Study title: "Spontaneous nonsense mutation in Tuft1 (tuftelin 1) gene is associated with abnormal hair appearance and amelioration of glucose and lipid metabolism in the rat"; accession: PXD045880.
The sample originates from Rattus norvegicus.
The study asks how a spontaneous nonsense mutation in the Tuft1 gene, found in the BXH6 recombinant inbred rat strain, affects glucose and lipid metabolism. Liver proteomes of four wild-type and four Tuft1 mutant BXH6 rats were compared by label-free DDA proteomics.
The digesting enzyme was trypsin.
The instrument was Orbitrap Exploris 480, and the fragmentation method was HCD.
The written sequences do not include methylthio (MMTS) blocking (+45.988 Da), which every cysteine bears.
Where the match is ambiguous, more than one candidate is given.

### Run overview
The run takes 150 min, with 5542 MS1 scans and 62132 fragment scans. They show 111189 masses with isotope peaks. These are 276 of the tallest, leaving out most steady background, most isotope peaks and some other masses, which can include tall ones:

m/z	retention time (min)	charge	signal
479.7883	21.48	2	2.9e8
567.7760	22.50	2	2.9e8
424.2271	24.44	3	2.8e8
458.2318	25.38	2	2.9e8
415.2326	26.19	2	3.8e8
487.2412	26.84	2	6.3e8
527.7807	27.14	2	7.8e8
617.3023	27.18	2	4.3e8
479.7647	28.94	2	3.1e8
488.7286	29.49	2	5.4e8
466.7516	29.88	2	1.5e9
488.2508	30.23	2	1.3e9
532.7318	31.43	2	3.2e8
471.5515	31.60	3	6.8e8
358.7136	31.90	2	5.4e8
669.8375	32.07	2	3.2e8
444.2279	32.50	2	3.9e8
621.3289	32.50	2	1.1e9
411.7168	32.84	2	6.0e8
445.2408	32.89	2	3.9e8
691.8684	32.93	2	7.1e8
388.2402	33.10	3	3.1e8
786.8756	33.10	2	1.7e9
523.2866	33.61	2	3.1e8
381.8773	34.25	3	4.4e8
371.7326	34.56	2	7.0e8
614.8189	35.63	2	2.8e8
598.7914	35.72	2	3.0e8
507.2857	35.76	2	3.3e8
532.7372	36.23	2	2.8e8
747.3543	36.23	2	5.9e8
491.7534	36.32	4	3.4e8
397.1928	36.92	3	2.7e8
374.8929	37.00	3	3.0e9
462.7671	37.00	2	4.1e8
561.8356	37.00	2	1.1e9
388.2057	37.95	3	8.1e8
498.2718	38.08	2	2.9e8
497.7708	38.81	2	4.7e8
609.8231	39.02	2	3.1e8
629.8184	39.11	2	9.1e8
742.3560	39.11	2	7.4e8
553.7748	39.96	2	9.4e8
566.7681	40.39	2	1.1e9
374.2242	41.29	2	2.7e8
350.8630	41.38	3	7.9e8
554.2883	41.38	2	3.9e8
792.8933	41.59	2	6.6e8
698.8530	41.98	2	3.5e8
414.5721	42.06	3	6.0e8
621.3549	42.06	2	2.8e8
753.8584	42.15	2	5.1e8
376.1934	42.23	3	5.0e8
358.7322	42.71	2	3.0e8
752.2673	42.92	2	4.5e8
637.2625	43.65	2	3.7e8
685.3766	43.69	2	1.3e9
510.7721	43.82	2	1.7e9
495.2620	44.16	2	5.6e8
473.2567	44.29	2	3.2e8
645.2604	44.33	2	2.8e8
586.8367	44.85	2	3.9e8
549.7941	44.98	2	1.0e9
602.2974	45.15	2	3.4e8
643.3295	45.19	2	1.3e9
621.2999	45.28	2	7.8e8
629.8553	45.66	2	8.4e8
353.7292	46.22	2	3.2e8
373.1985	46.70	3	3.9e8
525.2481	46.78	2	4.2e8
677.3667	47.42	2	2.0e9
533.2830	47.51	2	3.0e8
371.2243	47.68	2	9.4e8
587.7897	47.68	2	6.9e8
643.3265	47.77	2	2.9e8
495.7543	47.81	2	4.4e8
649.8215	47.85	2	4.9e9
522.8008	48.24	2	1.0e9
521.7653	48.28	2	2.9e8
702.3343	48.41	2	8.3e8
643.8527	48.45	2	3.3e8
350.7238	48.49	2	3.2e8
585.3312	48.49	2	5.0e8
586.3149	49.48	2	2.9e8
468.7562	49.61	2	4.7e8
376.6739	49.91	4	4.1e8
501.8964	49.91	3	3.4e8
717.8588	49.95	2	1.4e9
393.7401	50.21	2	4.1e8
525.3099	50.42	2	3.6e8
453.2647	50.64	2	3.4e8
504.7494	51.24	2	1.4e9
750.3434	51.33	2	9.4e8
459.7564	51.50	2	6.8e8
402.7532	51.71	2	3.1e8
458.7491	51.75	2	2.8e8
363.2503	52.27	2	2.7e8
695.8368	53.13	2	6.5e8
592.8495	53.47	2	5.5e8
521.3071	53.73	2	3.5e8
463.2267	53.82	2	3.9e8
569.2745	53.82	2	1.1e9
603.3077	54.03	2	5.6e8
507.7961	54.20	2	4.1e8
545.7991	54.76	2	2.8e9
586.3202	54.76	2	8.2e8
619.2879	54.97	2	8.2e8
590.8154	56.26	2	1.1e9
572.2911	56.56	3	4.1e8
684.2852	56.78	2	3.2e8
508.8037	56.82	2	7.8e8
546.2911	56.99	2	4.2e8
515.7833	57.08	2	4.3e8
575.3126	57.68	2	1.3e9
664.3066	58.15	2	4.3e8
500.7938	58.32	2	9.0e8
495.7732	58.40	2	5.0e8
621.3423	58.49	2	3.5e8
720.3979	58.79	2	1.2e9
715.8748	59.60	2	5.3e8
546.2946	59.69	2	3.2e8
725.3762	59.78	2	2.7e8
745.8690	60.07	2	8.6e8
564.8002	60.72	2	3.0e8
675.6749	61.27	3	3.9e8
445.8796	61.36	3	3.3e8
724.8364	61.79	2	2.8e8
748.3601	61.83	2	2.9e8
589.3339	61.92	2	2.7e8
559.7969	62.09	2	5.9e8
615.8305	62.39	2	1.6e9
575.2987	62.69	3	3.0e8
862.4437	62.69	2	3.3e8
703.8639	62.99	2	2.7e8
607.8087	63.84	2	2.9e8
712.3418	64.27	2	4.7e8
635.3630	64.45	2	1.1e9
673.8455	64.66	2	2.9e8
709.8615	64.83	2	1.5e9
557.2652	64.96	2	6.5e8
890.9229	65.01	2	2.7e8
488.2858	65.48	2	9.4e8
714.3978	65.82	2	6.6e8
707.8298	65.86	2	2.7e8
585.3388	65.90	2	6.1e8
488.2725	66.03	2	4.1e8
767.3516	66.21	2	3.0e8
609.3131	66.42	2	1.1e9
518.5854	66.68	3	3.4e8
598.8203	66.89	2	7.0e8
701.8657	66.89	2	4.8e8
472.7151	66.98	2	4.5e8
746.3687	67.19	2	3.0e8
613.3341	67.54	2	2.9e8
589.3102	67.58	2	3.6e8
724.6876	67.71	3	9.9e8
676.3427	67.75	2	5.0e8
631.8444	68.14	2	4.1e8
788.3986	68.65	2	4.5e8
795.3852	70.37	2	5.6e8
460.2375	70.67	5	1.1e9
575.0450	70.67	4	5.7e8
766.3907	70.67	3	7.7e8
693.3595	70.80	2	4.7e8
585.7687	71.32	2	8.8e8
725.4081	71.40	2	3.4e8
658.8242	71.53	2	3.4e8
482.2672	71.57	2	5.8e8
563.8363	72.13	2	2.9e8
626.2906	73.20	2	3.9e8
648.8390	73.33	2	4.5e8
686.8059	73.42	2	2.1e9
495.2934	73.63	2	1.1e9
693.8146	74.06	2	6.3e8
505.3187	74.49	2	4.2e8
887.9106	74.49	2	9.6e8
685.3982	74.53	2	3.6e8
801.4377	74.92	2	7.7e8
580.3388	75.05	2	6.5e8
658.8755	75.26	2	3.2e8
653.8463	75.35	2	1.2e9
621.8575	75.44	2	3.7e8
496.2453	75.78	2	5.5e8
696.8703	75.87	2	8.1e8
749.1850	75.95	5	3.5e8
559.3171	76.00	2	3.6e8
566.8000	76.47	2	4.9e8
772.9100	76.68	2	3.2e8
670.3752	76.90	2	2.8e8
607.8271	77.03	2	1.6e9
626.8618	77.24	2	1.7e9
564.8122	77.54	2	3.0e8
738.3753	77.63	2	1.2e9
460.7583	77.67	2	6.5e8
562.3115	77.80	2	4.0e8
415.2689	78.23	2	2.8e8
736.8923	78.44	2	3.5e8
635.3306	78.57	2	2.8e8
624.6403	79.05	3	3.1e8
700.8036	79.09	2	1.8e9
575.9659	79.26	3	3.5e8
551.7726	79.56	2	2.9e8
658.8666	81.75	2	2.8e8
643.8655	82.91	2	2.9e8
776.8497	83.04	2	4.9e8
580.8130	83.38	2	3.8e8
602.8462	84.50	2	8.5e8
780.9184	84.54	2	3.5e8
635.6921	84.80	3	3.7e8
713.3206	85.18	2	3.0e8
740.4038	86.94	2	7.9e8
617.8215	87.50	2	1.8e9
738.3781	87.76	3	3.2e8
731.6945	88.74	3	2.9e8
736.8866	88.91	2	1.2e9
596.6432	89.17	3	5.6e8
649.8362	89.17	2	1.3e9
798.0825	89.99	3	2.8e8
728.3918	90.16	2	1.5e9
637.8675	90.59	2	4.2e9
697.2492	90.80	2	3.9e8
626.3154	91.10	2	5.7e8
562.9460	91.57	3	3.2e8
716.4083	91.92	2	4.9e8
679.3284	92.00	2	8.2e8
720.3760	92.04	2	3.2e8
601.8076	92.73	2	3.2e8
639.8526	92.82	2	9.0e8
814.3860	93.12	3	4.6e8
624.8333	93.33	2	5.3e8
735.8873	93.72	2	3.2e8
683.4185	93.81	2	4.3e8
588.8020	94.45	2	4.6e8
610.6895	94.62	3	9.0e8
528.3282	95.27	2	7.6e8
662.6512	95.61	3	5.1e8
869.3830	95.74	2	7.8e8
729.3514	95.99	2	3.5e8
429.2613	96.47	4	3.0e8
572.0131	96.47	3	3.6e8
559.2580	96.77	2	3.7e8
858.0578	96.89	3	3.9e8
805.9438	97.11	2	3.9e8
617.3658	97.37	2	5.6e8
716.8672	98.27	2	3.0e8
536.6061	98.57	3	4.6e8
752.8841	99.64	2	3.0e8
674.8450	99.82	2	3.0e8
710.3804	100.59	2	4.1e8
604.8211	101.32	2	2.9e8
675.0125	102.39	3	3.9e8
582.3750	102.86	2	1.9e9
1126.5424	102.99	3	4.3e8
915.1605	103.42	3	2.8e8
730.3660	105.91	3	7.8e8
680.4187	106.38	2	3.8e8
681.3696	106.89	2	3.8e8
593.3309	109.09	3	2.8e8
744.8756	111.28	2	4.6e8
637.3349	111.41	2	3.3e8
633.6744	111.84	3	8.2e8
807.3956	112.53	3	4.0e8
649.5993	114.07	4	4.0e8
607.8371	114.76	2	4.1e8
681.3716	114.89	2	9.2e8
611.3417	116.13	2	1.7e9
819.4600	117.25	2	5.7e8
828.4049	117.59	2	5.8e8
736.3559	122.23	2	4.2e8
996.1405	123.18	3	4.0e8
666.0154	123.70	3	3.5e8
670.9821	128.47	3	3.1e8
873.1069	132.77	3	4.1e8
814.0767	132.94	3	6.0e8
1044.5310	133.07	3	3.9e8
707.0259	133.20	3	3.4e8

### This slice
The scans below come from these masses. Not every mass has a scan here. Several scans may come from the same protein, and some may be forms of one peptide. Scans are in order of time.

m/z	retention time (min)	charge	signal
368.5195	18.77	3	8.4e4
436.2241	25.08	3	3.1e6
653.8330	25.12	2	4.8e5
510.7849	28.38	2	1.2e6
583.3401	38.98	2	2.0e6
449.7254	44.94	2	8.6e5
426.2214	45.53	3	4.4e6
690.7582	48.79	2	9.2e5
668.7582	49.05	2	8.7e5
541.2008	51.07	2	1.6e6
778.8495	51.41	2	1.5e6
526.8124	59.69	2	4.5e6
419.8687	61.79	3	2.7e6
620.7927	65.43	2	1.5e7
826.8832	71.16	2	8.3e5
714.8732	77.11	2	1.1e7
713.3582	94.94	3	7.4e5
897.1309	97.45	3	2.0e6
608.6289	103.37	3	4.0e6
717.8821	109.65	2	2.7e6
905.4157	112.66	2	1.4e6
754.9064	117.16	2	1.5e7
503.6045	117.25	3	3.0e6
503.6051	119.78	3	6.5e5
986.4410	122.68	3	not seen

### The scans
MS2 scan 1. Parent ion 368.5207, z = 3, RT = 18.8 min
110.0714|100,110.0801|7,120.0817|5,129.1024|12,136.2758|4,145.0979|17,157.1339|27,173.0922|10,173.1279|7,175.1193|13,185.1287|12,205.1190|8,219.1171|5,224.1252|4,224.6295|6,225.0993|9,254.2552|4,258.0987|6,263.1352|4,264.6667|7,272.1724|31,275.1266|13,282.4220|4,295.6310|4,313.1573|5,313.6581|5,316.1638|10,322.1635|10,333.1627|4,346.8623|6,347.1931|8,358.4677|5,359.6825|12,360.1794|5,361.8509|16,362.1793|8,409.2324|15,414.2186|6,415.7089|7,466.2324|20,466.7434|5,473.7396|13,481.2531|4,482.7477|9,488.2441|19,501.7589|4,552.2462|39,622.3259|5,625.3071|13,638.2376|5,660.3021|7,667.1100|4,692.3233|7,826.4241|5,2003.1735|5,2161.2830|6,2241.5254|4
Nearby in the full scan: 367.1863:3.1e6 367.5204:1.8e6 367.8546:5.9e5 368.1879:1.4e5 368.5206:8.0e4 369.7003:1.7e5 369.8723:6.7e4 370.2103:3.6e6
Best candidate: TATAVAHCKR (near certain, 98%)
Source protein: Small ribosomal subunit protein uS9 (Rps16, P62250)
Identified fragments: 175.1193 = y_1 +R | 660.3021 = y_5 | 415.7089 = y_7++ +AV | 466.2324 = y_8++ +T | 501.7589 = y_9++ +A | 173.0922 = b_2 +TA | 145.0979 = a_2 | 110.0714 = H immonium

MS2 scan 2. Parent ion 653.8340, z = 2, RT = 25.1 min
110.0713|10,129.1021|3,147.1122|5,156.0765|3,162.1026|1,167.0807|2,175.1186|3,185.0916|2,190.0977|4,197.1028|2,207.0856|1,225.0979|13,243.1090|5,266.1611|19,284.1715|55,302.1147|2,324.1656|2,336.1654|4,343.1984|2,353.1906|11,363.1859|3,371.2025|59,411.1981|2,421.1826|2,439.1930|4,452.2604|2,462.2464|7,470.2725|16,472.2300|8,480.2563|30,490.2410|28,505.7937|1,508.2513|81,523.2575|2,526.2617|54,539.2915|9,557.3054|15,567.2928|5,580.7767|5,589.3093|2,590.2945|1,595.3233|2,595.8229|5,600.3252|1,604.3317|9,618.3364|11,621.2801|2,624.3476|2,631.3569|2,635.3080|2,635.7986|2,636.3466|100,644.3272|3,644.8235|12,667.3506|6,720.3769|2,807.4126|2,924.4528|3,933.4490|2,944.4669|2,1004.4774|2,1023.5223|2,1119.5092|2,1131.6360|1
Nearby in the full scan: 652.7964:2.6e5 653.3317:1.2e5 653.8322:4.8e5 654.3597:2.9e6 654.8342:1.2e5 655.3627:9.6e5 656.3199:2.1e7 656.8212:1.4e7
Best candidate: RGFPVYSHTDK (very likely, 90%)
Source protein: Glycine N-acyltransferase (Glyat, Q5PQT3)
Identified fragments: 147.1122 = y_1 +K | 363.1859 = y_3 +TD | 720.3769 = b_6 | 807.4126 = b_7 +S | 944.4669 = b_8 +H | 523.2575 = b_9++ +T | 580.7767 = b_10++ +D | 129.1021 = y_1-H2O | 197.1028 = b_2-NH3 | 644.8235 = prec-H2O++ | 110.0713 = H immonium

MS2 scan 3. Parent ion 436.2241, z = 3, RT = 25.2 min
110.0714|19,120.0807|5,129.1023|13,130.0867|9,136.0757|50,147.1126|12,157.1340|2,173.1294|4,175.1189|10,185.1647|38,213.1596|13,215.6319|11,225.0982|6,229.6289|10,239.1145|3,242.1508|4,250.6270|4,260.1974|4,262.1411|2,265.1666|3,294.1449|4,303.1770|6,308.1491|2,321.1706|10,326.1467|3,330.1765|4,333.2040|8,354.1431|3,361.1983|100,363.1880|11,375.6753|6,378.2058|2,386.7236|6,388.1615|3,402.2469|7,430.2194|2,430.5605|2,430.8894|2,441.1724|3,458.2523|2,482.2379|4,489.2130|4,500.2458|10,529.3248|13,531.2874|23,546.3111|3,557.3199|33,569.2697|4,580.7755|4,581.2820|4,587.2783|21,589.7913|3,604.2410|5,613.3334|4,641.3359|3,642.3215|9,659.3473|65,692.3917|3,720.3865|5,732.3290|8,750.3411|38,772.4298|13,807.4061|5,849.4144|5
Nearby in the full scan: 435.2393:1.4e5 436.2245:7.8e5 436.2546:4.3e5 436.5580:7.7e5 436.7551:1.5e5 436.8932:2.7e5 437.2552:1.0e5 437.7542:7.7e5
The same neutral mass as scan 2, in a different charge state and at about the same time. The peaks in common include that scan's b_6, b_7, b_10++, y_1 and y_3.
Best candidate: RGFPVYSHTDK (near certain, 99%)
Source protein: Glycine N-acyltransferase (Glyat, Q5PQT3)
Identified fragments: 147.1126 = y_1 +K | 262.1411 = y_2 +D | 363.1880 = y_3 +T | 500.2458 = y_4 +H | 250.6270 = y_4++ | 587.2783 = y_5 +S | 294.1449 = y_5++ | 750.3411 = y_6 +Y | 375.6753 = y_6++ | 849.4144 = y_7 +V | 361.1983 = b_3 +RGF | 458.2523 = b_4 +P | 229.6289 = b_4++ | 557.3199 = b_5 +V | 720.3865 = b_6 +Y | 807.4061 = b_7 +S | 580.7755 = b_10++ +HTD | 129.1023 = y_1-H2O | 130.0867 = y_1-NH3 | 482.2379 = y_4-H2O | 569.2697 = y_5-H2O | 732.3290 = y_6-H2O | 333.2040 = a_3 | 529.3248 = a_5 | 692.3917 = a_6 | 430.2194 = prec-H2O+++ | 225.0982 = SH internal | 239.1145 = HT internal | 326.1467 = SHT internal | 354.1431 = HTD internal | 388.1615 = YSH internal | 441.1724 = SHTD internal | 489.2130 = YSHT internal | 110.0714 = H immonium | 120.0807 = F immonium | 136.0757 = Y immonium | 581.2820 = b_10++ 13C

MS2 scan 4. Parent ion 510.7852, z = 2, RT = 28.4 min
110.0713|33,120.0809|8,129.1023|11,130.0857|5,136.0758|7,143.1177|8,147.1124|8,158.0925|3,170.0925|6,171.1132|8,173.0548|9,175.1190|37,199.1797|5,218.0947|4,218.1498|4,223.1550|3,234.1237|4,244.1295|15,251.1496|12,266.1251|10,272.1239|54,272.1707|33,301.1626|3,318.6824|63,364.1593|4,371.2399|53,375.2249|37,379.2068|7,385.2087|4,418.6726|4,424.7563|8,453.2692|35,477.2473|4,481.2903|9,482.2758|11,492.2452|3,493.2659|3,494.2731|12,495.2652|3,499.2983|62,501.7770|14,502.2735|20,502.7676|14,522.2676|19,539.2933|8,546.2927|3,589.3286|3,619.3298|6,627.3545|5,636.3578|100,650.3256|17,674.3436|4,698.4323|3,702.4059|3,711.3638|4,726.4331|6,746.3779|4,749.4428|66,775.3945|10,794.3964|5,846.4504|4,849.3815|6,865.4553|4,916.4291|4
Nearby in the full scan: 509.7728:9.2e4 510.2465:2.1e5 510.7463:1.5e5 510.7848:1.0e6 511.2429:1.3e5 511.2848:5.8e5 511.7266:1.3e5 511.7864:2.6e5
Best candidate: DGVLHQPVR (near certain, 99%)
Source protein: Elongator complex protein 2 (Elp2, Q496Z0)
Identified fragments: 175.1190 = y_1 +R | 371.2399 = y_3 +PV | 499.2983 = y_4 +Q | 636.3578 = y_5 +H | 318.6824 = y_5++ | 749.4428 = y_6 +L | 375.2249 = y_6++ | 424.7563 = y_7++ +V | 453.2692 = y_8++ +G | 173.0548 = b_2 +DG | 272.1239 = b_3 +V | 385.2087 = b_4 +L | 522.2676 = b_5 +H | 650.3256 = b_6 +Q | 846.4504 = b_8 +PV | 158.0925 = y_1-NH3 | 481.2903 = y_4-H2O | 482.2758 = y_4-NH3 | 619.3298 = y_5-NH3 | 244.1295 = a_3 | 494.2731 = a_5 | 501.7770 = prec-H2O++ | 502.2735 = prec-NH3++ | 223.1550 = LH-CO internal | 251.1496 = LH internal | 266.1251 = HQ internal | 379.2068 = LHQ internal | 110.0713 = H immonium

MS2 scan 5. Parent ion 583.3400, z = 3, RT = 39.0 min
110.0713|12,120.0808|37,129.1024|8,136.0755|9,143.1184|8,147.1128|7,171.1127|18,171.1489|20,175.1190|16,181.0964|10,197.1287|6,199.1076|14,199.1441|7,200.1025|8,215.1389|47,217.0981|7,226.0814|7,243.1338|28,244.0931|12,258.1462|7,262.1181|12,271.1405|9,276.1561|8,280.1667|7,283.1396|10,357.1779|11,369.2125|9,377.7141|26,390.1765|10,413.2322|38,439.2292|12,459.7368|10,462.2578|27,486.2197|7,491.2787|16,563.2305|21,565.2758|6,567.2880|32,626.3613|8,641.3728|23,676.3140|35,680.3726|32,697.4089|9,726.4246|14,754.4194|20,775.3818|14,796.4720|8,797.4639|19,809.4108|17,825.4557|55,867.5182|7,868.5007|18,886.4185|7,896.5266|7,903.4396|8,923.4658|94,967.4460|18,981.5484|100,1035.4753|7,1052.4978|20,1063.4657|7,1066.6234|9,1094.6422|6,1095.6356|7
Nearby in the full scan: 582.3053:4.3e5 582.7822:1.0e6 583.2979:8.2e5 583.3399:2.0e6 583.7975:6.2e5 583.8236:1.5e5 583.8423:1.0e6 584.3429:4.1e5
Best candidate: unassigned
Part of the spectrum fits: FNQVLGDDEK (2+), giving 147.1128 = y_1 | 262.1181 = b_2 | 276.1561 = y_2 | 390.1765 = b_3 | 563.2305 = y_5 | 676.3140 = y_6 | 775.3818 = y_7 | 903.4396 = y_8

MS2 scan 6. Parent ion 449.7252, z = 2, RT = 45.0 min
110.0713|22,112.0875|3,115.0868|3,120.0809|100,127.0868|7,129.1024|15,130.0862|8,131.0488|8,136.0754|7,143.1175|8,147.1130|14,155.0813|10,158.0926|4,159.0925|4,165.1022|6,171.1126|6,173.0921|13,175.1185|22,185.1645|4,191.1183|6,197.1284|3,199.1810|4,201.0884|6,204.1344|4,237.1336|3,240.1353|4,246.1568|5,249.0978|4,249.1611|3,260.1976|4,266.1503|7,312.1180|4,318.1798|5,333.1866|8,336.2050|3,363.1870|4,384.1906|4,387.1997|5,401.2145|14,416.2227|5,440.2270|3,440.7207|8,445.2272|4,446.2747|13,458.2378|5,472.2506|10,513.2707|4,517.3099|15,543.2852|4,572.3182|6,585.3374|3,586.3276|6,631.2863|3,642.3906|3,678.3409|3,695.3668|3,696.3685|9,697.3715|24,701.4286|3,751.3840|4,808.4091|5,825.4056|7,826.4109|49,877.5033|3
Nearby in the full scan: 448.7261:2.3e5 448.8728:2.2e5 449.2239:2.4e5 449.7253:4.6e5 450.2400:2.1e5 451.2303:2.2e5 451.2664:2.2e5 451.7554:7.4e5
Best candidate: AADPAPEAR as its M+1 isotope (toss-up, 50%); else GPAPESGGAR (long shot, 5%)
The evidence is split between these peptides.
Identified fragments for the leading candidate: 175.1185 = y_1 +R | 246.1568 = y_2 +A | 472.2506 = y_4 +PE | 543.2852 = y_5 +A | 826.4109 = y_8 +ADP | 158.0926 = y_1-NH3 | 808.4091 = y_8-H2O | 115.0868 = a_2 | 440.2270 = prec-H2O++ | 112.0875 = R-NH3 immonium

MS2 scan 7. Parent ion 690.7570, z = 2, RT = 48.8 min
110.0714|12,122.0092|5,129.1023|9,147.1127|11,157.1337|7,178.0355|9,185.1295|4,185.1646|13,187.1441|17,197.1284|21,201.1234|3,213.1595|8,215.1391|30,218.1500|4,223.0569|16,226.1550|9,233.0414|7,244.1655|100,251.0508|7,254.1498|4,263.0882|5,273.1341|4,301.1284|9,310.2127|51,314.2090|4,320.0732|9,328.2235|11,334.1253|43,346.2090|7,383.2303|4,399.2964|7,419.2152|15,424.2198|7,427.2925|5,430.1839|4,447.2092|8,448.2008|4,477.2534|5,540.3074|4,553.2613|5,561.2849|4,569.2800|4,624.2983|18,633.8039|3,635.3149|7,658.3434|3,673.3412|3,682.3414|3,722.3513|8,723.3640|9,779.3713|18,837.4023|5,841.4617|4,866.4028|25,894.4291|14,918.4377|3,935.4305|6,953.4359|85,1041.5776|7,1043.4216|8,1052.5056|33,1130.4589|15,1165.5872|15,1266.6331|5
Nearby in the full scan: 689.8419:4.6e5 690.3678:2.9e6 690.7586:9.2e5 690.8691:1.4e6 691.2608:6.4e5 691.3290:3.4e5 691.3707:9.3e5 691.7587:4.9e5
Best candidate: CTSCGNVAENYK (near certain, 99%)
Source protein: NAD-dependent protein deacylase sirtuin-5, mitochondrial (Sirt5, Q68FX9)
Identified fragments: 147.1127 = y_1 +K | 424.2198 = y_3 +NY | 553.2613 = y_4 +E | 624.2983 = y_5 +A | 723.3640 = y_6 +V | 837.4023 = y_7 +N | 419.2152 = y_7++ | 894.4291 = y_8 +G | 1043.4216 = y_9 +C | 1130.4589 = y_10 +S | 251.0508 = b_2 +CT | 129.1023 = y_1-H2O | 233.0414 = b_2-H2O | 320.0732 = b_3-H2O | 122.0092 = a_1 | 223.0569 = a_2
Likely interfering peptide: ITLVSSGSGTMGAAK (2+), giving 215.1391 = b_2 | 218.1500 = y_2 | 328.2235 = b_3 | 346.2090 = y_4 | 427.2925 = b_4 | 635.3149 = y_7 | 722.3513 = y_8 | 779.3713 = y_9 | 866.4028 = y_10 | 953.4359 = y_11 | 1052.5056 = y_12 | 1165.5872 = y_13 | 1266.6331 = y_14

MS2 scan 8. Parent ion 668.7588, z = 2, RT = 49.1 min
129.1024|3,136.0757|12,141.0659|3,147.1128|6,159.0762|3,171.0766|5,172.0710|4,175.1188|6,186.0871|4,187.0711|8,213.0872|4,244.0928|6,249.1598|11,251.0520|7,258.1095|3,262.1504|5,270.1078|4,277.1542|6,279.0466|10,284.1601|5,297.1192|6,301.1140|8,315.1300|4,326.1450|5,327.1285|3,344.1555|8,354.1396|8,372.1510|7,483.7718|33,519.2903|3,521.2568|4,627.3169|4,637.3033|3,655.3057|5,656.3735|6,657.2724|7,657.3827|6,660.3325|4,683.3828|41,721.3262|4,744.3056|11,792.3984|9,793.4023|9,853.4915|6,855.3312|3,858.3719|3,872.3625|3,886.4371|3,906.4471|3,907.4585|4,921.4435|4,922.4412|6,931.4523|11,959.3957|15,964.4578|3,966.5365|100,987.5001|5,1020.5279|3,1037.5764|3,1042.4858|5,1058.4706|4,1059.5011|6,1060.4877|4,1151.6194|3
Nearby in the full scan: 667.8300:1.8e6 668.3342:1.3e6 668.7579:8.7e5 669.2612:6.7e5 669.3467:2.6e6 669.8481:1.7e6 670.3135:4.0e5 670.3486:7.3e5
Best candidate: ECVSQSPTCYK (near certain, 99%)
Source protein: NBAS subunit of NRZ tethering complex (Nbas, F1M0U5)
Identified fragments: 147.1128 = y_1 +K | 657.2724 = y_5 | 744.3056 = y_6 +S | 872.3625 = y_7 +Q | 959.3957 = y_8 +S | 1058.4706 = y_9 +V | 279.0466 = b_2 +EC | 129.1024 = y_1-H2O | 855.3312 = y_7-NH3 | 251.0520 = a_2 | 136.0757 = Y immonium

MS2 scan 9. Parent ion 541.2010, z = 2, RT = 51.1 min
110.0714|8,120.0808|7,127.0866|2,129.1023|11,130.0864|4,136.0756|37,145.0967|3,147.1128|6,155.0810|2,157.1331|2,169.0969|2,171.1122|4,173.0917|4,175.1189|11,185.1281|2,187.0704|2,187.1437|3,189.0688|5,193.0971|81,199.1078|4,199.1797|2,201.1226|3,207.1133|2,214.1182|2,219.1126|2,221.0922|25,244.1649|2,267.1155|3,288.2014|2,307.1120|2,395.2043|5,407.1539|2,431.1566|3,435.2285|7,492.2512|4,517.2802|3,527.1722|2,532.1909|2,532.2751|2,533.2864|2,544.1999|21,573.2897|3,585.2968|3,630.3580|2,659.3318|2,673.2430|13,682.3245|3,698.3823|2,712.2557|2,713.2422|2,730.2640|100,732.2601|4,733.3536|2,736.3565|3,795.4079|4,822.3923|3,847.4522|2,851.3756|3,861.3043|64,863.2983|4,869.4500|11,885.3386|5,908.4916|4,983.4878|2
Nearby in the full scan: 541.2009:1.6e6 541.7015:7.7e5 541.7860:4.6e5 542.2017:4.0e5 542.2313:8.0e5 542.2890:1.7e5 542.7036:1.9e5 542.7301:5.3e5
Best candidate: GYMGECGYR (near certain, 99%)
Source protein: alanine transaminase (Gpt2, A0A0G2JV84)
Identified fragments: 175.1189 = y_1 +R | 395.2043 = y_3 +GY | 544.1999 = y_4 +C | 673.2430 = y_5 +E | 730.2640 = y_6 +G | 861.3043 = y_7 +M | 431.1566 = y_7++ | 221.0922 = b_2 +GY | 527.1722 = y_4-NH3 | 712.2557 = y_6-H2O | 713.2422 = y_6-NH3 | 193.0971 = a_2 | 532.1909 = prec-H2O++ | 187.0704 = GE internal | 189.0688 = MG internal | 136.0756 = Y immonium

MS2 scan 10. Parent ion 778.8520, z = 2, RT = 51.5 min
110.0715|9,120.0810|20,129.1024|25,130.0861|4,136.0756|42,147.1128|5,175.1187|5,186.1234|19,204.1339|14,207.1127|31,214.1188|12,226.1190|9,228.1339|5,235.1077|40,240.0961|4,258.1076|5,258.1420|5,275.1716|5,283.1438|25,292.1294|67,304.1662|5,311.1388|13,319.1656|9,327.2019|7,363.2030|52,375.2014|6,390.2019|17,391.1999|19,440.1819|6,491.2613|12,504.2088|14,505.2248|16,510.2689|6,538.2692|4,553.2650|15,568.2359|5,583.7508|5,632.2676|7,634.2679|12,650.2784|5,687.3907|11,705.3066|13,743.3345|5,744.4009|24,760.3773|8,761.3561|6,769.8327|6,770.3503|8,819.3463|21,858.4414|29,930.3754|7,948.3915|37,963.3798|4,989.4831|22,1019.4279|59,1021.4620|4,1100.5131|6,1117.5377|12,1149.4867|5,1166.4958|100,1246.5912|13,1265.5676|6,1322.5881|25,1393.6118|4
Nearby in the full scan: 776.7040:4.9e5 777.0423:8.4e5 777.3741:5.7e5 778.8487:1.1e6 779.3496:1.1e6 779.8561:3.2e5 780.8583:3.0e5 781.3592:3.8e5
Best candidate: YAGVFAENAEDADGK (near certain, 99%)
Source protein: C1GALT1-specific chaperone 1 (C1galt1c1, Q499P3)
Identified fragments: 147.1128 = y_1 +K | 204.1339 = y_2 +G | 319.1656 = y_3 +D | 390.2019 = y_4 +A | 505.2248 = y_5 +D | 634.2679 = y_6 +E | 705.3066 = y_7 +A | 819.3463 = y_8 +N | 948.3915 = y_9 +E | 1019.4279 = y_10 +A | 1166.4958 = y_11 +F | 583.7508 = y_11++ | 1265.5676 = y_12 +V | 1322.5881 = y_13 +G | 1393.6118 = y_14 +A | 235.1077 = b_2 +YA | 292.1294 = b_3 +G | 391.1999 = b_4 +V | 538.2692 = b_5 +F | 129.1024 = y_1-H2O | 130.0861 = y_1-NH3 | 186.1234 = y_2-H2O | 930.3754 = y_9-H2O | 1149.4867 = b_11-H2O | 207.1127 = a_2 | 363.2030 = a_4 | 510.2689 = a_5 | 769.8327 = prec-H2O++ | 228.1339 = AGV internal | 304.1662 = GVF internal | 375.2014 = AGVF internal | 120.0810 = F immonium | 136.0756 = Y immonium
Likely interfering peptide: FYEQMNGPVTAGSR (2+), giving 175.1187 = y_1 | 311.1388 = b_2 | 440.1819 = b_3 | 491.2613 = y_5 | 744.4009 = y_8 | 858.4414 = y_9 | 989.4831 = y_10 | 1117.5377 = y_11 | 1246.5912 = y_12

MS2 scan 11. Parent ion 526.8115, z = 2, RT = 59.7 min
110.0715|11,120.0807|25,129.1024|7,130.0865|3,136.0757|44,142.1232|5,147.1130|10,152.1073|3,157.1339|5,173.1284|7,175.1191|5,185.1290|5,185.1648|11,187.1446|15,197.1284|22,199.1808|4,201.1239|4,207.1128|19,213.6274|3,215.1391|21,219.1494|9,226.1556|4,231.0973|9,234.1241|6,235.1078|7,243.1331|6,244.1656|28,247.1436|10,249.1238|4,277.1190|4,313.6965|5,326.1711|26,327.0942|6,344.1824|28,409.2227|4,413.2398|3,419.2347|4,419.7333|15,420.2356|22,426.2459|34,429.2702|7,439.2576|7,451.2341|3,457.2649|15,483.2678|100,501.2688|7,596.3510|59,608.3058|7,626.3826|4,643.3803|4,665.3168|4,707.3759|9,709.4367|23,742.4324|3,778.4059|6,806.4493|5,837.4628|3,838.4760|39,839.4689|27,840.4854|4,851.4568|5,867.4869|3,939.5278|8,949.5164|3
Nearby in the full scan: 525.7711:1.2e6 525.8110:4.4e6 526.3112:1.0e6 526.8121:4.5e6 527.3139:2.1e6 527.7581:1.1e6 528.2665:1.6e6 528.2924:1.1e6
Best candidate: LTELLGPPGR (near certain, 99%)
Source protein: UMP-CMP kinase 2, mitochondrial (Cmpk2, D3ZC63)
Identified fragments: 175.1191 = y_1 +R | 426.2459 = y_4 +PPG | 483.2678 = y_5 +G | 596.3510 = y_6 +L | 709.4367 = y_7 +L | 838.4760 = y_8 +E | 939.5278 = y_9 +T | 215.1391 = b_2 +LT | 344.1824 = b_3 +E | 457.2649 = b_4 +L | 409.2227 = y_4-NH3 | 197.1284 = b_2-H2O | 326.1711 = b_3-H2O | 439.2576 = b_4-H2O | 187.1446 = a_2 | 429.2702 = a_4 | 231.0973 = TE internal | 243.1331 = EL internal | 413.2398 = ELLG internal

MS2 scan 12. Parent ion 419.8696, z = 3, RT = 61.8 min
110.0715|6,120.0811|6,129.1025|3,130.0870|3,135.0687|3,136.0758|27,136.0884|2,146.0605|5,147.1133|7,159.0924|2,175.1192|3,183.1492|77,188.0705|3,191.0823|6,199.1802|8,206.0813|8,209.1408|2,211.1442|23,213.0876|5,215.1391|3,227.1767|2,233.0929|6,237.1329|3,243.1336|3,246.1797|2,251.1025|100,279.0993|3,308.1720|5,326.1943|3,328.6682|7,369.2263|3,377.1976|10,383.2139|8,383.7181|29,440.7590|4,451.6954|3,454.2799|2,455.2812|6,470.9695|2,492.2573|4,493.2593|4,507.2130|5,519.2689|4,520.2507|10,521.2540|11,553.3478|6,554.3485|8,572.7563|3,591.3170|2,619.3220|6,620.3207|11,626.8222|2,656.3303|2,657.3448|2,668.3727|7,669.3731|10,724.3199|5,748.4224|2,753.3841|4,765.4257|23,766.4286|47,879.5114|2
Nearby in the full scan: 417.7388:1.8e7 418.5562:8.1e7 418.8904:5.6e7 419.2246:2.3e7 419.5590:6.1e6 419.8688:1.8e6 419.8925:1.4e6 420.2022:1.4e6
Best candidate: LLECPHMNVR (very likely, 90%)
Source protein: Importin 4 (Predicted), isoform CRA_b (Ipo4, A6KH24)
Identified fragments: 175.1192 = y_1 +R | 519.2689 = y_4 +MNV | 656.3303 = y_5 +H | 328.6682 = y_5++ | 753.3841 = y_6 +P | 377.1976 = y_6++ | 451.6954 = y_7++ +C | 572.7563 = y_9++ +LE | 227.1767 = b_2 +LL | 507.2130 = y_8-H2O++ | 199.1802 = a_2 | 110.0715 = H immonium
Likely interfering peptide: DYPLPDVAHVK (3+), giving 147.1133 = y_1 | 246.1797 = y_2 | 279.0993 = b_2 | 454.2799 = y_4 | 553.3478 = y_5 | 668.3727 = y_6 | 765.4257 = y_7

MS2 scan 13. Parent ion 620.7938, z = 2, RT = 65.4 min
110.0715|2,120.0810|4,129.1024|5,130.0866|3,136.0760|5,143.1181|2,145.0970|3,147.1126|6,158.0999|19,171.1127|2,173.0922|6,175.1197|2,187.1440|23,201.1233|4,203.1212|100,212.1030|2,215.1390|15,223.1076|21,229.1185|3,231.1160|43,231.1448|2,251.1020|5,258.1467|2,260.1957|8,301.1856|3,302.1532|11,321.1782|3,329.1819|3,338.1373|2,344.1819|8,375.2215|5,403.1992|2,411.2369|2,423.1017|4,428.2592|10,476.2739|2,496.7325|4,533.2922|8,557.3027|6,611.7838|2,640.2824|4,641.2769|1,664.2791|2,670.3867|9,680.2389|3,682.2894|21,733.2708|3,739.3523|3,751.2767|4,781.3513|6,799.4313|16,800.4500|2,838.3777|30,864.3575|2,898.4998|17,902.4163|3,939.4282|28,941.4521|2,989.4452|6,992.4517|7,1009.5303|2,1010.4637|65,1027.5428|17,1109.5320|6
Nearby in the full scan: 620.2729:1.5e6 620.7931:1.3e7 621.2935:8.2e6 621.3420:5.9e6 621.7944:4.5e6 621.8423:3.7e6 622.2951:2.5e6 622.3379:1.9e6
Best candidate: MVATGVCGTDIK (near certain, 99%)
Source protein: Alcohol dehydrogenase 6 (Adh6, Q5XI95)
Identified fragments: 147.1126 = y_1 +K | 260.1957 = y_2 +I | 375.2215 = y_3 +D | 476.2739 = y_4 +T | 533.2922 = y_5 +G | 682.2894 = y_6 +C | 781.3513 = y_7 +V | 838.3777 = y_8 +G | 939.4282 = y_9 +T | 1010.4637 = y_10 +A | 1109.5320 = y_11 +V | 231.1160 = b_2 +MV | 302.1532 = b_3 +A | 403.1992 = b_4 +T | 129.1024 = y_1-H2O | 130.0866 = y_1-NH3 | 664.2791 = y_6-H2O | 992.4517 = y_10-H2O | 496.7325 = y_10-H2O++ | 203.1212 = a_2 | 611.7838 = prec-H2O++ | 143.1181 = VA-CO internal | 145.0970 = AT-CO internal | 171.1127 = VA internal | 173.0922 = AT internal | 201.1233 = DI-CO internal | 229.1185 = DI internal | 258.1467 = TGV internal | 329.1819 = VATG internal | 423.1017 = CGTD internal
Likely interfering peptide: TLEVEIEPGVR (2+), giving 175.1197 = y_1 | 215.1390 = b_2 | 344.1819 = b_3 | 428.2592 = y_4 | 557.3027 = y_5 | 670.3867 = y_6 | 799.4313 = y_7 | 898.4998 = y_8 | 1027.5428 = y_9

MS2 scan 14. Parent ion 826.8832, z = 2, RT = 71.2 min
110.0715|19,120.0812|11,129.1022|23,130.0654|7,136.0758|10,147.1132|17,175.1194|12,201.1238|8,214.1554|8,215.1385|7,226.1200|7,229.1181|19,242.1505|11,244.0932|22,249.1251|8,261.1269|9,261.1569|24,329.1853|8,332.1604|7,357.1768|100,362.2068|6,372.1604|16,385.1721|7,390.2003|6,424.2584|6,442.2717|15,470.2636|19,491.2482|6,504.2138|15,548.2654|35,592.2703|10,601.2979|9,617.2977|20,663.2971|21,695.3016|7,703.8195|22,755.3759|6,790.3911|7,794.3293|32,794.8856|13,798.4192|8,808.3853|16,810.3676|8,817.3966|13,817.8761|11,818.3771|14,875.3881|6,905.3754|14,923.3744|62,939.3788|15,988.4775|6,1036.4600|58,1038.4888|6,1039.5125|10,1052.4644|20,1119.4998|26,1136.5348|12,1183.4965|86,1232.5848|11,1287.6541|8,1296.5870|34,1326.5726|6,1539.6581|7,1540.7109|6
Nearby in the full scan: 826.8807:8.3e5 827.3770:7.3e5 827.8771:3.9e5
Best candidate: IDQLM[+15.9949]IEMDGTENK (near certain, 99%)
Source protein: Alpha-enolase (Eno1, P04764)
Identified fragments: 147.1132 = y_1 +K | 261.1569 = y_2 +N | 390.2003 = y_3 +E | 491.2482 = y_4 +T | 548.2654 = y_5 +G | 663.2971 = y_6 +D | 794.3293 = y_7 +M | 923.3744 = y_8 +E | 1036.4600 = y_9 +I | 1183.4965 = y_10 +M[+15.9949] | 1296.5870 = y_11 +L | 1539.6581 = y_13 +DQ | 229.1181 = b_2 +ID | 357.1768 = b_3 +Q | 470.2636 = b_4 +L | 617.2977 = b_5 +M[+15.9949] | 129.1022 = y_1-H2O | 905.3754 = y_8-H2O | 1119.4998 = y_10-CH4SO | 1232.5848 = y_11-CH4SO | 703.8195 = y_12-H2O++ | 201.1238 = a_2 | 329.1853 = a_3 | 794.8856 = prec-CH4SO++ | 817.8761 = prec-H2O++ | 818.3771 = prec-NH3++ | 214.1554 = QL-CO internal | 242.1505 = QL internal | 244.0932 = DQ internal | 261.1269 = LM[+15.9949] internal | 504.2138 = DQLM[+15.9949] internal

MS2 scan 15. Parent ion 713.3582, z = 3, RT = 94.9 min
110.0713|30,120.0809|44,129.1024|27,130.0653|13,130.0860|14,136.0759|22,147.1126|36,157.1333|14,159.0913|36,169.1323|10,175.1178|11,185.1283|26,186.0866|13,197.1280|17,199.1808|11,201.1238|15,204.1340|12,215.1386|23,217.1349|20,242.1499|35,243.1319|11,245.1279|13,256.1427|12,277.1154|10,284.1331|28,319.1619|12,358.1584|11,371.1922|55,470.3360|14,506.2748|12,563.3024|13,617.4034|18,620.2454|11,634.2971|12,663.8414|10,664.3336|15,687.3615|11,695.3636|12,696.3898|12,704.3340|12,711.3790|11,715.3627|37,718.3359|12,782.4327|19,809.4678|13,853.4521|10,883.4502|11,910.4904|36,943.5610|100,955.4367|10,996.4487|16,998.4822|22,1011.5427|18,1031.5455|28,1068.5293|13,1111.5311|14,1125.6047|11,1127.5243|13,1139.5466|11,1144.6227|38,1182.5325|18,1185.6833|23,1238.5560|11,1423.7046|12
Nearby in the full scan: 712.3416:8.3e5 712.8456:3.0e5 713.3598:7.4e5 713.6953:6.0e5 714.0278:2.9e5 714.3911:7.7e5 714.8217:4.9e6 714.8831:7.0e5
Best candidate: FPLEDIPADETGAAQWLHK (near certain, 99%)
Source protein: 1-acylglycerol-3-phosphate O-acyltransferase 3 (Predicted), isoform CRA_b (Agpat3, A6JK33)
Identified fragments: 147.1126 = y_1 +K | 782.4327 = y_6 | 853.4521 = y_7 +A | 910.4904 = y_8 +G | 1011.5427 = y_9 +T | 506.2748 = y_9++ | 1423.7046 = y_13 | 664.3336 = y_18+++ | 245.1279 = b_2 +FP | 715.3627 = b_6 | 883.4502 = b_8 +PA | 998.4822 = b_9 +D | 1127.5243 = b_10 +E | 129.1024 = y_1-H2O | 130.0860 = y_1-NH3 | 1238.5560 = y_11-NH3 | 217.1349 = a_2 | 358.1584 = LED internal | 110.0713 = H immonium | 120.0809 = F immonium | 159.0913 = W immonium

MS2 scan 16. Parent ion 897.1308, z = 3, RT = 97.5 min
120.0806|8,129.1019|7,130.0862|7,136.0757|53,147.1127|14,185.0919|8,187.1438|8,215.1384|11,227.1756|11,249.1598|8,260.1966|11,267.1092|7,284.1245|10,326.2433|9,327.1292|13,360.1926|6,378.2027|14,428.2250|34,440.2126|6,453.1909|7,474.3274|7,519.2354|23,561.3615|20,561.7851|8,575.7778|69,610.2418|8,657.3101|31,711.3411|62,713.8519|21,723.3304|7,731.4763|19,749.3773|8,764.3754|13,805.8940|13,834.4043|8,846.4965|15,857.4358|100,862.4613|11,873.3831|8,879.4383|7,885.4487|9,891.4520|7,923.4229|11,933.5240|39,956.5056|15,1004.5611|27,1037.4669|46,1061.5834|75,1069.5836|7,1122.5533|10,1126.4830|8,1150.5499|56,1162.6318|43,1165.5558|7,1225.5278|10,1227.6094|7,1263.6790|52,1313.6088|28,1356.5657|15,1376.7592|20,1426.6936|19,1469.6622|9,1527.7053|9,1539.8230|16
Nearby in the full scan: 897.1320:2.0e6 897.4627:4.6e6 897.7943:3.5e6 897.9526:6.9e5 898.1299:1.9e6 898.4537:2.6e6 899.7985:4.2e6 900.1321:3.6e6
Best candidate: RDGVPADPDNIYLTTGASDGISTILK (near certain, 99%)
Source protein: alanine transaminase (Gpt2, A0A0G2JV84)
Identified fragments: 147.1127 = y_1 +K | 260.1966 = y_2 +L | 187.1438 = y_3++ +I | 474.3274 = y_4 +T | 561.3615 = y_5 +S | 846.4965 = y_8 +DGI | 933.5240 = y_9 +S | 1004.5611 = y_10 +A | 1061.5834 = y_11 +G | 1162.6318 = y_12 +T | 1263.6790 = y_13 +T | 1376.7592 = y_14 +L | 1539.8230 = y_15 +Y | 428.2250 = b_4 | 711.3411 = b_7 +PAD | 923.4229 = b_9 +PD | 1037.4669 = b_10 +N | 519.2354 = b_10++ | 1150.5499 = b_11 +I | 575.7778 = b_11++ | 1313.6088 = b_12 +Y | 657.3101 = b_12++ | 1426.6936 = b_13 +L | 713.8519 = b_13++ | 764.3754 = b_14++ +T | 129.1019 = y_1-H2O | 130.0862 = y_1-NH3 | 805.8940 = b_15-H2O++ | 834.4043 = b_16-H2O++ | 1122.5533 = a_11 | 891.4520 = prec-NH3+++ | 215.1384 = LT internal | 227.1756 = IL internal | 284.1245 = PAD internal | 327.1292 = PDN internal | 360.1926 = YLT-H2O internal | 378.2027 = YLT internal | 440.2126 = PDNI internal | 136.0757 = Y immonium

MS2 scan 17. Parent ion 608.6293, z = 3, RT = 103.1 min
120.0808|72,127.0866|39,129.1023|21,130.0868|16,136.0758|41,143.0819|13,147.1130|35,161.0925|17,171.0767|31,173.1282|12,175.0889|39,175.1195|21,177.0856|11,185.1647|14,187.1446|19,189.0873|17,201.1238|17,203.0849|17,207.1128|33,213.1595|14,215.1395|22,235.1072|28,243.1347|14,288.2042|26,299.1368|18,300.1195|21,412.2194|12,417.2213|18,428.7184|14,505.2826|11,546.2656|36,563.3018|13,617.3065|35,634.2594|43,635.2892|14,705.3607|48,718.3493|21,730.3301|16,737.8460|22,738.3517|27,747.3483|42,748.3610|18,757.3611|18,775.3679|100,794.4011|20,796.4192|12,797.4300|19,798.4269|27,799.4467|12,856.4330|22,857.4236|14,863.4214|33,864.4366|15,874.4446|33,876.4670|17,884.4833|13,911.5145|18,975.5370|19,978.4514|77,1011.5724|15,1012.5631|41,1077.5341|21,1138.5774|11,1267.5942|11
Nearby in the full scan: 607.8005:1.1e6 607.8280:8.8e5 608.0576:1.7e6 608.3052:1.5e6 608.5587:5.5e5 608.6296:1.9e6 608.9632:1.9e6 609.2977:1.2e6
Best candidate: MGFPSNIVDSAAENMIK (very likely, 90%)
Source protein: Succinate--CoA ligase [ADP-forming] subunit beta, mitochondrial (Sucla2, A0A8I6A1U8)
Identified fragments: 147.1130 = y_1 +K | 505.2826 = y_4 +NMI | 705.3607 = y_6 +AE | 863.4214 = y_8 +SA | 978.4514 = y_9 +D | 1077.5341 = y_10 +V | 634.2594 = b_6 | 747.3483 = b_7 +I | 129.1023 = y_1-H2O | 130.0868 = y_1-NH3 | 617.3065 = y_5-NH3 | 730.3301 = b_7-NH3 | 299.1368 = PSN internal | 412.2194 = PSNI internal | 120.0808 = F immonium

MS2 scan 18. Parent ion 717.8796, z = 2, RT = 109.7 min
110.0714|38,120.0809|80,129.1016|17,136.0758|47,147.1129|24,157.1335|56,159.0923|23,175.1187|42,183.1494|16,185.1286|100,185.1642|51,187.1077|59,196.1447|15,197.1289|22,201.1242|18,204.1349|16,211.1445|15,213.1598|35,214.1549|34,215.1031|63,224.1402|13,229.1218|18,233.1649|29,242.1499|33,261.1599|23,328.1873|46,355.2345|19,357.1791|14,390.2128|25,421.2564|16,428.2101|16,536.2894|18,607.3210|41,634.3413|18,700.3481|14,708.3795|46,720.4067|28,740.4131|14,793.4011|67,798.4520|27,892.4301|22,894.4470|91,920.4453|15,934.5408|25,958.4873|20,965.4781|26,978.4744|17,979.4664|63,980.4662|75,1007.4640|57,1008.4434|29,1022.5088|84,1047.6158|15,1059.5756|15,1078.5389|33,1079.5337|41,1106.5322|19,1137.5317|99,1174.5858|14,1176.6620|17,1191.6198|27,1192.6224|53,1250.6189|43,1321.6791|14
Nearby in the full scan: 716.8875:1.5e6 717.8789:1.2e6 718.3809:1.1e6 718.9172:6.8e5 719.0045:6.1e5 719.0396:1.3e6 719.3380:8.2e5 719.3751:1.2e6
Best candidate: LALDGATWADVFR (very likely, 90%)
Source protein: Putative phospholipase B-like 2 (Plbd2, Q4QQW8)
Identified fragments: 175.1187 = y_1 +R | 421.2564 = y_3 +VF | 536.2894 = y_4 +D | 607.3210 = y_5 +A | 793.4011 = y_6 +W | 894.4470 = y_7 +T | 965.4781 = y_8 +A | 1022.5088 = y_9 +G | 1137.5317 = y_10 +D | 1250.6189 = y_11 +L | 185.1286 = b_2 +LA | 157.1335 = a_2 | 357.1791 = ALDG internal | 120.0809 = F immonium | 159.0923 = W immonium
Likely interfering peptide: DVLVSGYYFWGK (2+), giving 147.1129 = y_1 | 204.1349 = y_2 | 215.1031 = b_2 | 328.1873 = b_3 | 390.2128 = y_3 | 700.3481 = y_5 | 1007.4640 = y_8 | 1106.5322 = y_9

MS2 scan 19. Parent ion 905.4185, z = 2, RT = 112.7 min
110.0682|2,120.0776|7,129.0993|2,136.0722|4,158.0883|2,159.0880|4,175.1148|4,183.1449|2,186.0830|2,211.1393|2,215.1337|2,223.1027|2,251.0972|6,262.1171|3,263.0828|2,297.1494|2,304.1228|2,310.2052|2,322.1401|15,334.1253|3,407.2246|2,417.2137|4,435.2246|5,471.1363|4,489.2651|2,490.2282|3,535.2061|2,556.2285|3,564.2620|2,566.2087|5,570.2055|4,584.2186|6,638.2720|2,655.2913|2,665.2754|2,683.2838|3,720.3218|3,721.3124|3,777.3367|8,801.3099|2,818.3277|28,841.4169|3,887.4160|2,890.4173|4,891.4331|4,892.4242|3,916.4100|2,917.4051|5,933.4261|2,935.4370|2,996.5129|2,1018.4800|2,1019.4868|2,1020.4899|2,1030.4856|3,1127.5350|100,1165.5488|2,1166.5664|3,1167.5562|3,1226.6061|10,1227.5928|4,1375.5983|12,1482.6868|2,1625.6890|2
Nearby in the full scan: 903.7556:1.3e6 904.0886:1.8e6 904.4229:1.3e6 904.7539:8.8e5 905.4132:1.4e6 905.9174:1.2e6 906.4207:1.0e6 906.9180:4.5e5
Best candidate: SYALCVPLVPGEGCGPR (near certain, 99%)
Source protein: UMP-CMP kinase 2, mitochondrial (Cmpk2, D3ZC63)
Identified fragments: 535.2061 = y_5 | 818.3277 = y_8 +PGE | 917.4051 = y_9 +V | 1030.4856 = y_10 +L | 1127.5350 = y_11 +P | 564.2620 = y_11++ | 1226.6061 = y_12 +V | 1375.5983 = y_13 +C | 322.1401 = b_3 +SYA | 435.2246 = b_4 +L | 584.2186 = b_5 +C | 683.2838 = b_6 +V | 801.3099 = y_8-NH3 | 417.2137 = b_4-H2O | 566.2087 = b_5-H2O | 665.2754 = b_6-H2O | 556.2285 = a_5 | 655.2913 = a_6 | 334.1253 = ALC internal

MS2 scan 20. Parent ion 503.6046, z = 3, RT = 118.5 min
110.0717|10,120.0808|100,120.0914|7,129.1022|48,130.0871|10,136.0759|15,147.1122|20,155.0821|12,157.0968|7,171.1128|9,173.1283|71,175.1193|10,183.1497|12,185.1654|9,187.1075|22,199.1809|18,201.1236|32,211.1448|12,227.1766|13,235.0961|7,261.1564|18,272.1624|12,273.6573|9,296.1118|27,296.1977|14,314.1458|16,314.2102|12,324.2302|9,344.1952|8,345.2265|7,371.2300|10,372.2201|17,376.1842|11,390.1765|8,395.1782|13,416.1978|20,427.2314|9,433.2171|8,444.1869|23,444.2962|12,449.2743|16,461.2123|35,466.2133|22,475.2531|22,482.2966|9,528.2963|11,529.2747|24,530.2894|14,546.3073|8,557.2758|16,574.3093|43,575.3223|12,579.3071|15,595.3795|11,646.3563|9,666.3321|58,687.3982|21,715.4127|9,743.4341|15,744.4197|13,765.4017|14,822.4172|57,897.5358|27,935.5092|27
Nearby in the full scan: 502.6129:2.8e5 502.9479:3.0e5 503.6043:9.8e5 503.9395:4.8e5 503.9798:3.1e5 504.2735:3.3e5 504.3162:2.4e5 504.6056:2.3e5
Best candidate: FGANAILGVSLAVCK (near certain, 99%)
Source protein: Alpha-enolase (Eno1, P04764) (or a close relative)
Identified fragments: 147.1122 = y_1 +K | 296.1118 = y_2 +C | 395.1782 = y_3 +V | 466.2133 = y_4 +A | 579.3071 = y_5 +L | 666.3321 = y_6 +S | 765.4017 = y_7 +V | 822.4172 = y_8 +G | 935.5092 = y_9 +L | 390.1765 = b_4 | 461.2123 = b_5 +A | 574.3093 = b_6 +I | 129.1022 = y_1-H2O | 130.0871 = y_1-NH3 | 444.1869 = b_5-NH3 | 557.2758 = b_6-NH3 | 433.2171 = a_5 | 546.3073 = a_6 | 157.0968 = GV internal | 171.1128 = LG internal | 187.1075 = VS internal | 199.1809 = IL-CO internal | 227.1766 = IL internal | 272.1624 = SLA internal | 314.1458 = GANA internal | 371.2300 = VSLA internal | 120.0808 = F immonium
Likely interfering peptide: SILLSVPLLVVDNK (3+), giving 201.1236 = b_2 | 261.1564 = y_2 | 314.2102 = b_3 | 376.1842 = y_3 | 475.2531 = y_4 | 897.5358 = y_8

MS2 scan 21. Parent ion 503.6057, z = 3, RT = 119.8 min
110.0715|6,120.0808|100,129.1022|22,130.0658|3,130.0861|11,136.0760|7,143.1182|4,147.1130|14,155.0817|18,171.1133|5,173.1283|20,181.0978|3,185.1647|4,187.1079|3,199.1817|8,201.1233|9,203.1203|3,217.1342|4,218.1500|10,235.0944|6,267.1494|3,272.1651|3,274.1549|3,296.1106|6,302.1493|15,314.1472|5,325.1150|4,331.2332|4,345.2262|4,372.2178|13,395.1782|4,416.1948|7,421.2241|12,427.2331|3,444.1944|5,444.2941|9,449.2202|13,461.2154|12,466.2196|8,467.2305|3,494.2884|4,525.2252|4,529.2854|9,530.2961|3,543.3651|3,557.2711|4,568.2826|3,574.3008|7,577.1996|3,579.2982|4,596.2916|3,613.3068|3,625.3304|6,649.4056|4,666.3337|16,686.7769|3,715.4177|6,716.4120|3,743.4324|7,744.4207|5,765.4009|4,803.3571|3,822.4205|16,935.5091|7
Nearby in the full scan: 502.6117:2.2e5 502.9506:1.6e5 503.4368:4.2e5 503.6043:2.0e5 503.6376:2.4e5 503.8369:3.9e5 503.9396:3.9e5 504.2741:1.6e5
The same precursor as scan 20. Recurring here: that scan's y_2, y_3, y_4, y_5, y_6, y_7, y_8 and y_9.
Best candidate: FGANAILGVSLAVCK (near certain, 99%)
Source protein: Alpha-enolase (Eno1, P04764) (or a close relative)
Identified fragments: 147.1130 = y_1 +K | 296.1106 = y_2 +C | 395.1782 = y_3 +V | 466.2196 = y_4 +A | 579.2982 = y_5 +L | 666.3337 = y_6 +S | 765.4009 = y_7 +V | 822.4205 = y_8 +G | 935.5091 = y_9 +L | 461.2154 = b_5 | 574.3008 = b_6 +I | 129.1022 = y_1-H2O | 130.0861 = y_1-NH3 | 444.1944 = b_5-NH3 | 557.2711 = b_6-NH3 | 143.1182 = LG-CO internal | 171.1133 = LG internal | 173.1283 = SL-CO internal | 187.1079 = VS internal | 201.1233 = SL internal | 314.1472 = GANA internal | 120.0808 = F immonium

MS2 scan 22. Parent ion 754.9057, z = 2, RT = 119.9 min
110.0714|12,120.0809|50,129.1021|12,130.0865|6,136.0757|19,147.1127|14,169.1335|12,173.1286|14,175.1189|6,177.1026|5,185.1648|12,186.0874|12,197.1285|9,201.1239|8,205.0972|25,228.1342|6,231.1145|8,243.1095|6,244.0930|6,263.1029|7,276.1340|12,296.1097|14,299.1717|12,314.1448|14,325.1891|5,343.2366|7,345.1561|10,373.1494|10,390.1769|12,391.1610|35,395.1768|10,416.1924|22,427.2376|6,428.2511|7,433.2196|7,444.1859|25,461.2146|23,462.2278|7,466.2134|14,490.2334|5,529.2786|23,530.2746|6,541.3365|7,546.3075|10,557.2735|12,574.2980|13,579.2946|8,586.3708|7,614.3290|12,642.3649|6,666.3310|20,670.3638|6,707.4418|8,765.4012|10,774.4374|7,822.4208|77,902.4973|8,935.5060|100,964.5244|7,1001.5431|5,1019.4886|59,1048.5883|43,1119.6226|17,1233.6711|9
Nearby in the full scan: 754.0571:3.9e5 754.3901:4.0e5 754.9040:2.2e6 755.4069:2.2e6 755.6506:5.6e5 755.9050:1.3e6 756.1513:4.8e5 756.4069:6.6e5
Same neutral mass as scan 21, at another charge and at about the same time. Recurring here: that scan's y_2, y_3, y_4, y_5, y_6, y_7, y_8 and y_9.
Best candidate: FGANAILGVSLAVCK (near certain, 99%)
Source protein: Alpha-enolase (Eno1, P04764) (or a close relative)
Identified fragments: 147.1127 = y_1 +K | 296.1097 = y_2 +C | 395.1768 = y_3 +V | 466.2134 = y_4 +A | 579.2946 = y_5 +L | 666.3310 = y_6 +S | 765.4012 = y_7 +V | 822.4208 = y_8 +G | 935.5060 = y_9 +L | 1048.5883 = y_10 +I | 1119.6226 = y_11 +A | 1233.6711 = y_12 +N | 205.0972 = b_2 +FG | 276.1340 = b_3 +A | 390.1769 = b_4 +N | 461.2146 = b_5 +A | 574.2980 = b_6 +I | 129.1021 = y_1-H2O | 130.0865 = y_1-NH3 | 373.1494 = b_4-NH3 | 444.1859 = b_5-NH3 | 557.2735 = b_6-NH3 | 177.1026 = a_2 | 433.2196 = a_5 | 173.1286 = SL-CO internal | 186.0874 = AN internal | 201.1239 = SL internal | 243.1095 = GAN internal | 299.1717 = NAI internal | 314.1448 = GANA internal | 120.0809 = F immonium

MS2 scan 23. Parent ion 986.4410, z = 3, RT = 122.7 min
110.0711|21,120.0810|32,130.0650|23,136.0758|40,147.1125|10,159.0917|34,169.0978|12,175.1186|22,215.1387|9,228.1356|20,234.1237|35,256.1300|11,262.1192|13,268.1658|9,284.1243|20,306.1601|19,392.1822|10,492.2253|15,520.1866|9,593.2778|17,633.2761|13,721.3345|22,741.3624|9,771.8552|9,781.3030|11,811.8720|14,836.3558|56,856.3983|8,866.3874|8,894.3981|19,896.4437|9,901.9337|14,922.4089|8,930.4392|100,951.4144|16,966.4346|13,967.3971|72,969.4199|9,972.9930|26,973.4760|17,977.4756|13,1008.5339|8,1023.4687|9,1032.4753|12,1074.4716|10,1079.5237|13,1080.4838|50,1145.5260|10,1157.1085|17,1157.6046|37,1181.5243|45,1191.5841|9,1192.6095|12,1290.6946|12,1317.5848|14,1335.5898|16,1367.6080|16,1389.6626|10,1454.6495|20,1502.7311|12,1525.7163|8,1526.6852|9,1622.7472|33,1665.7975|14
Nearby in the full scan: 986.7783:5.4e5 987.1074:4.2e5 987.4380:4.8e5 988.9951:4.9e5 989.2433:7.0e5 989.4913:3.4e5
Best candidate: NFPSSCVLGPEGTPASWTLMDQTGEMR (near certain, 99%)
Source protein: Glycine N-acyltransferase (Glyat, Q5PQT3)
Identified fragments: 175.1186 = y_1 +R | 306.1601 = y_2 +M | 492.2253 = y_4 +GE | 593.2778 = y_5 +T | 721.3345 = y_6 +Q | 836.3558 = y_7 +D | 967.3971 = y_8 +M | 1080.4838 = y_9 +L | 1181.5243 = y_10 +T | 1367.6080 = y_11 +W | 1454.6495 = y_12 +S | 1622.7472 = y_14 +PA | 811.8720 = y_14++ | 1032.4753 = y_19++ | 262.1192 = b_2 +NF | 781.3030 = b_7 | 894.3981 = b_8 +L | 951.4144 = b_9 +G | 1335.5898 = b_13 | 1023.4687 = y_19-H2O++ | 1317.5848 = b_13-H2O | 234.1237 = a_2 | 866.3874 = a_8 | 169.0978 = PA internal | 215.1387 = TL internal | 256.1300 = GTP internal | 268.1658 = LGP internal | 284.1243 = GPE internal | 633.2761 = PSSCVL internal | 120.0810 = F immonium | 159.0917 = W immonium

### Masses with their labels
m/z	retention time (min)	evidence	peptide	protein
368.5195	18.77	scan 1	TATAVAHCKR	Rps16
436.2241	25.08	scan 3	RGFPVYSHTDK	Glyat
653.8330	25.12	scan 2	RGFPVYSHTDK	Glyat
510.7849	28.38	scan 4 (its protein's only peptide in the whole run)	DGVLHQPVR	Elp2 (rests on one peptide)
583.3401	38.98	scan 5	unlabelled	-
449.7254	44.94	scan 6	AADPAPEAR as its M+1 isotope (uncertain)	-
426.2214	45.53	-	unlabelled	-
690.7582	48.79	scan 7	CTSCGNVAENYK	Sirt5
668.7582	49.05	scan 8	ECVSQSPTCYK	Nbas
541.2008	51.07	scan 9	GYMGECGYR	Gpt2
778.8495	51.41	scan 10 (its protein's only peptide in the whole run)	YAGVFAENAEDADGK	C1galt1c1 (rests on one peptide)
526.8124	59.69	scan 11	LTELLGPPGR	Cmpk2
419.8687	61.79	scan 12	LLECPHMNVR	Ipo4
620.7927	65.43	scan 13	MVATGVCGTDIK	Adh6
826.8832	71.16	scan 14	IDQLM[+15.9949]IEMDGTENK	Eno1
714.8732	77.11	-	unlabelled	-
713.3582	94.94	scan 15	FPLEDIPADETGAAQWLHK	Agpat3
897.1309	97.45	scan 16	RDGVPADPDNIYLTTGASDGISTILK	Gpt2
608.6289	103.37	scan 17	MGFPSNIVDSAAENMIK	Sucla2
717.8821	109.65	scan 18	LALDGATWADVFR	Plbd2
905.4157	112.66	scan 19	SYALCVPLVPGEGCGPR	Cmpk2
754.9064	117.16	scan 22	FGANAILGVSLAVCK	Eno1 (or a close relative)
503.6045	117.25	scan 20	FGANAILGVSLAVCK	Eno1 (or a close relative)
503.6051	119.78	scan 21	FGANAILGVSLAVCK	Eno1 (or a close relative)
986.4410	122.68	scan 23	NFPSSCVLGPEGTPASWTLMDQTGEMR	Glyat

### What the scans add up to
- Scans 2, 3 and 23: 2 peptides of Glycine N-acyltransferase (Glyat, Q5PQT3). These scans cover residues 203-229 and 257-267 of its 296 residues.
- Scans 9 and 16: 2 peptides of alanine transaminase (Gpt2, A0A0G2JV84). These scans cover residues 183-208 and 354-362 of its 535 residues.
- Scans 11 and 19: 2 peptides of UMP-CMP kinase 2, mitochondrial (Cmpk2, D3ZC63). These scans cover residues 62-88 of its 447 residues.
- Scans 14, 20, 21 and 22: 2 peptides of Alpha-enolase (Eno1, P04764). These scans cover residues 90-103 and 106-120 of its 434 residues. 1 of the peptides could also come from a close relative.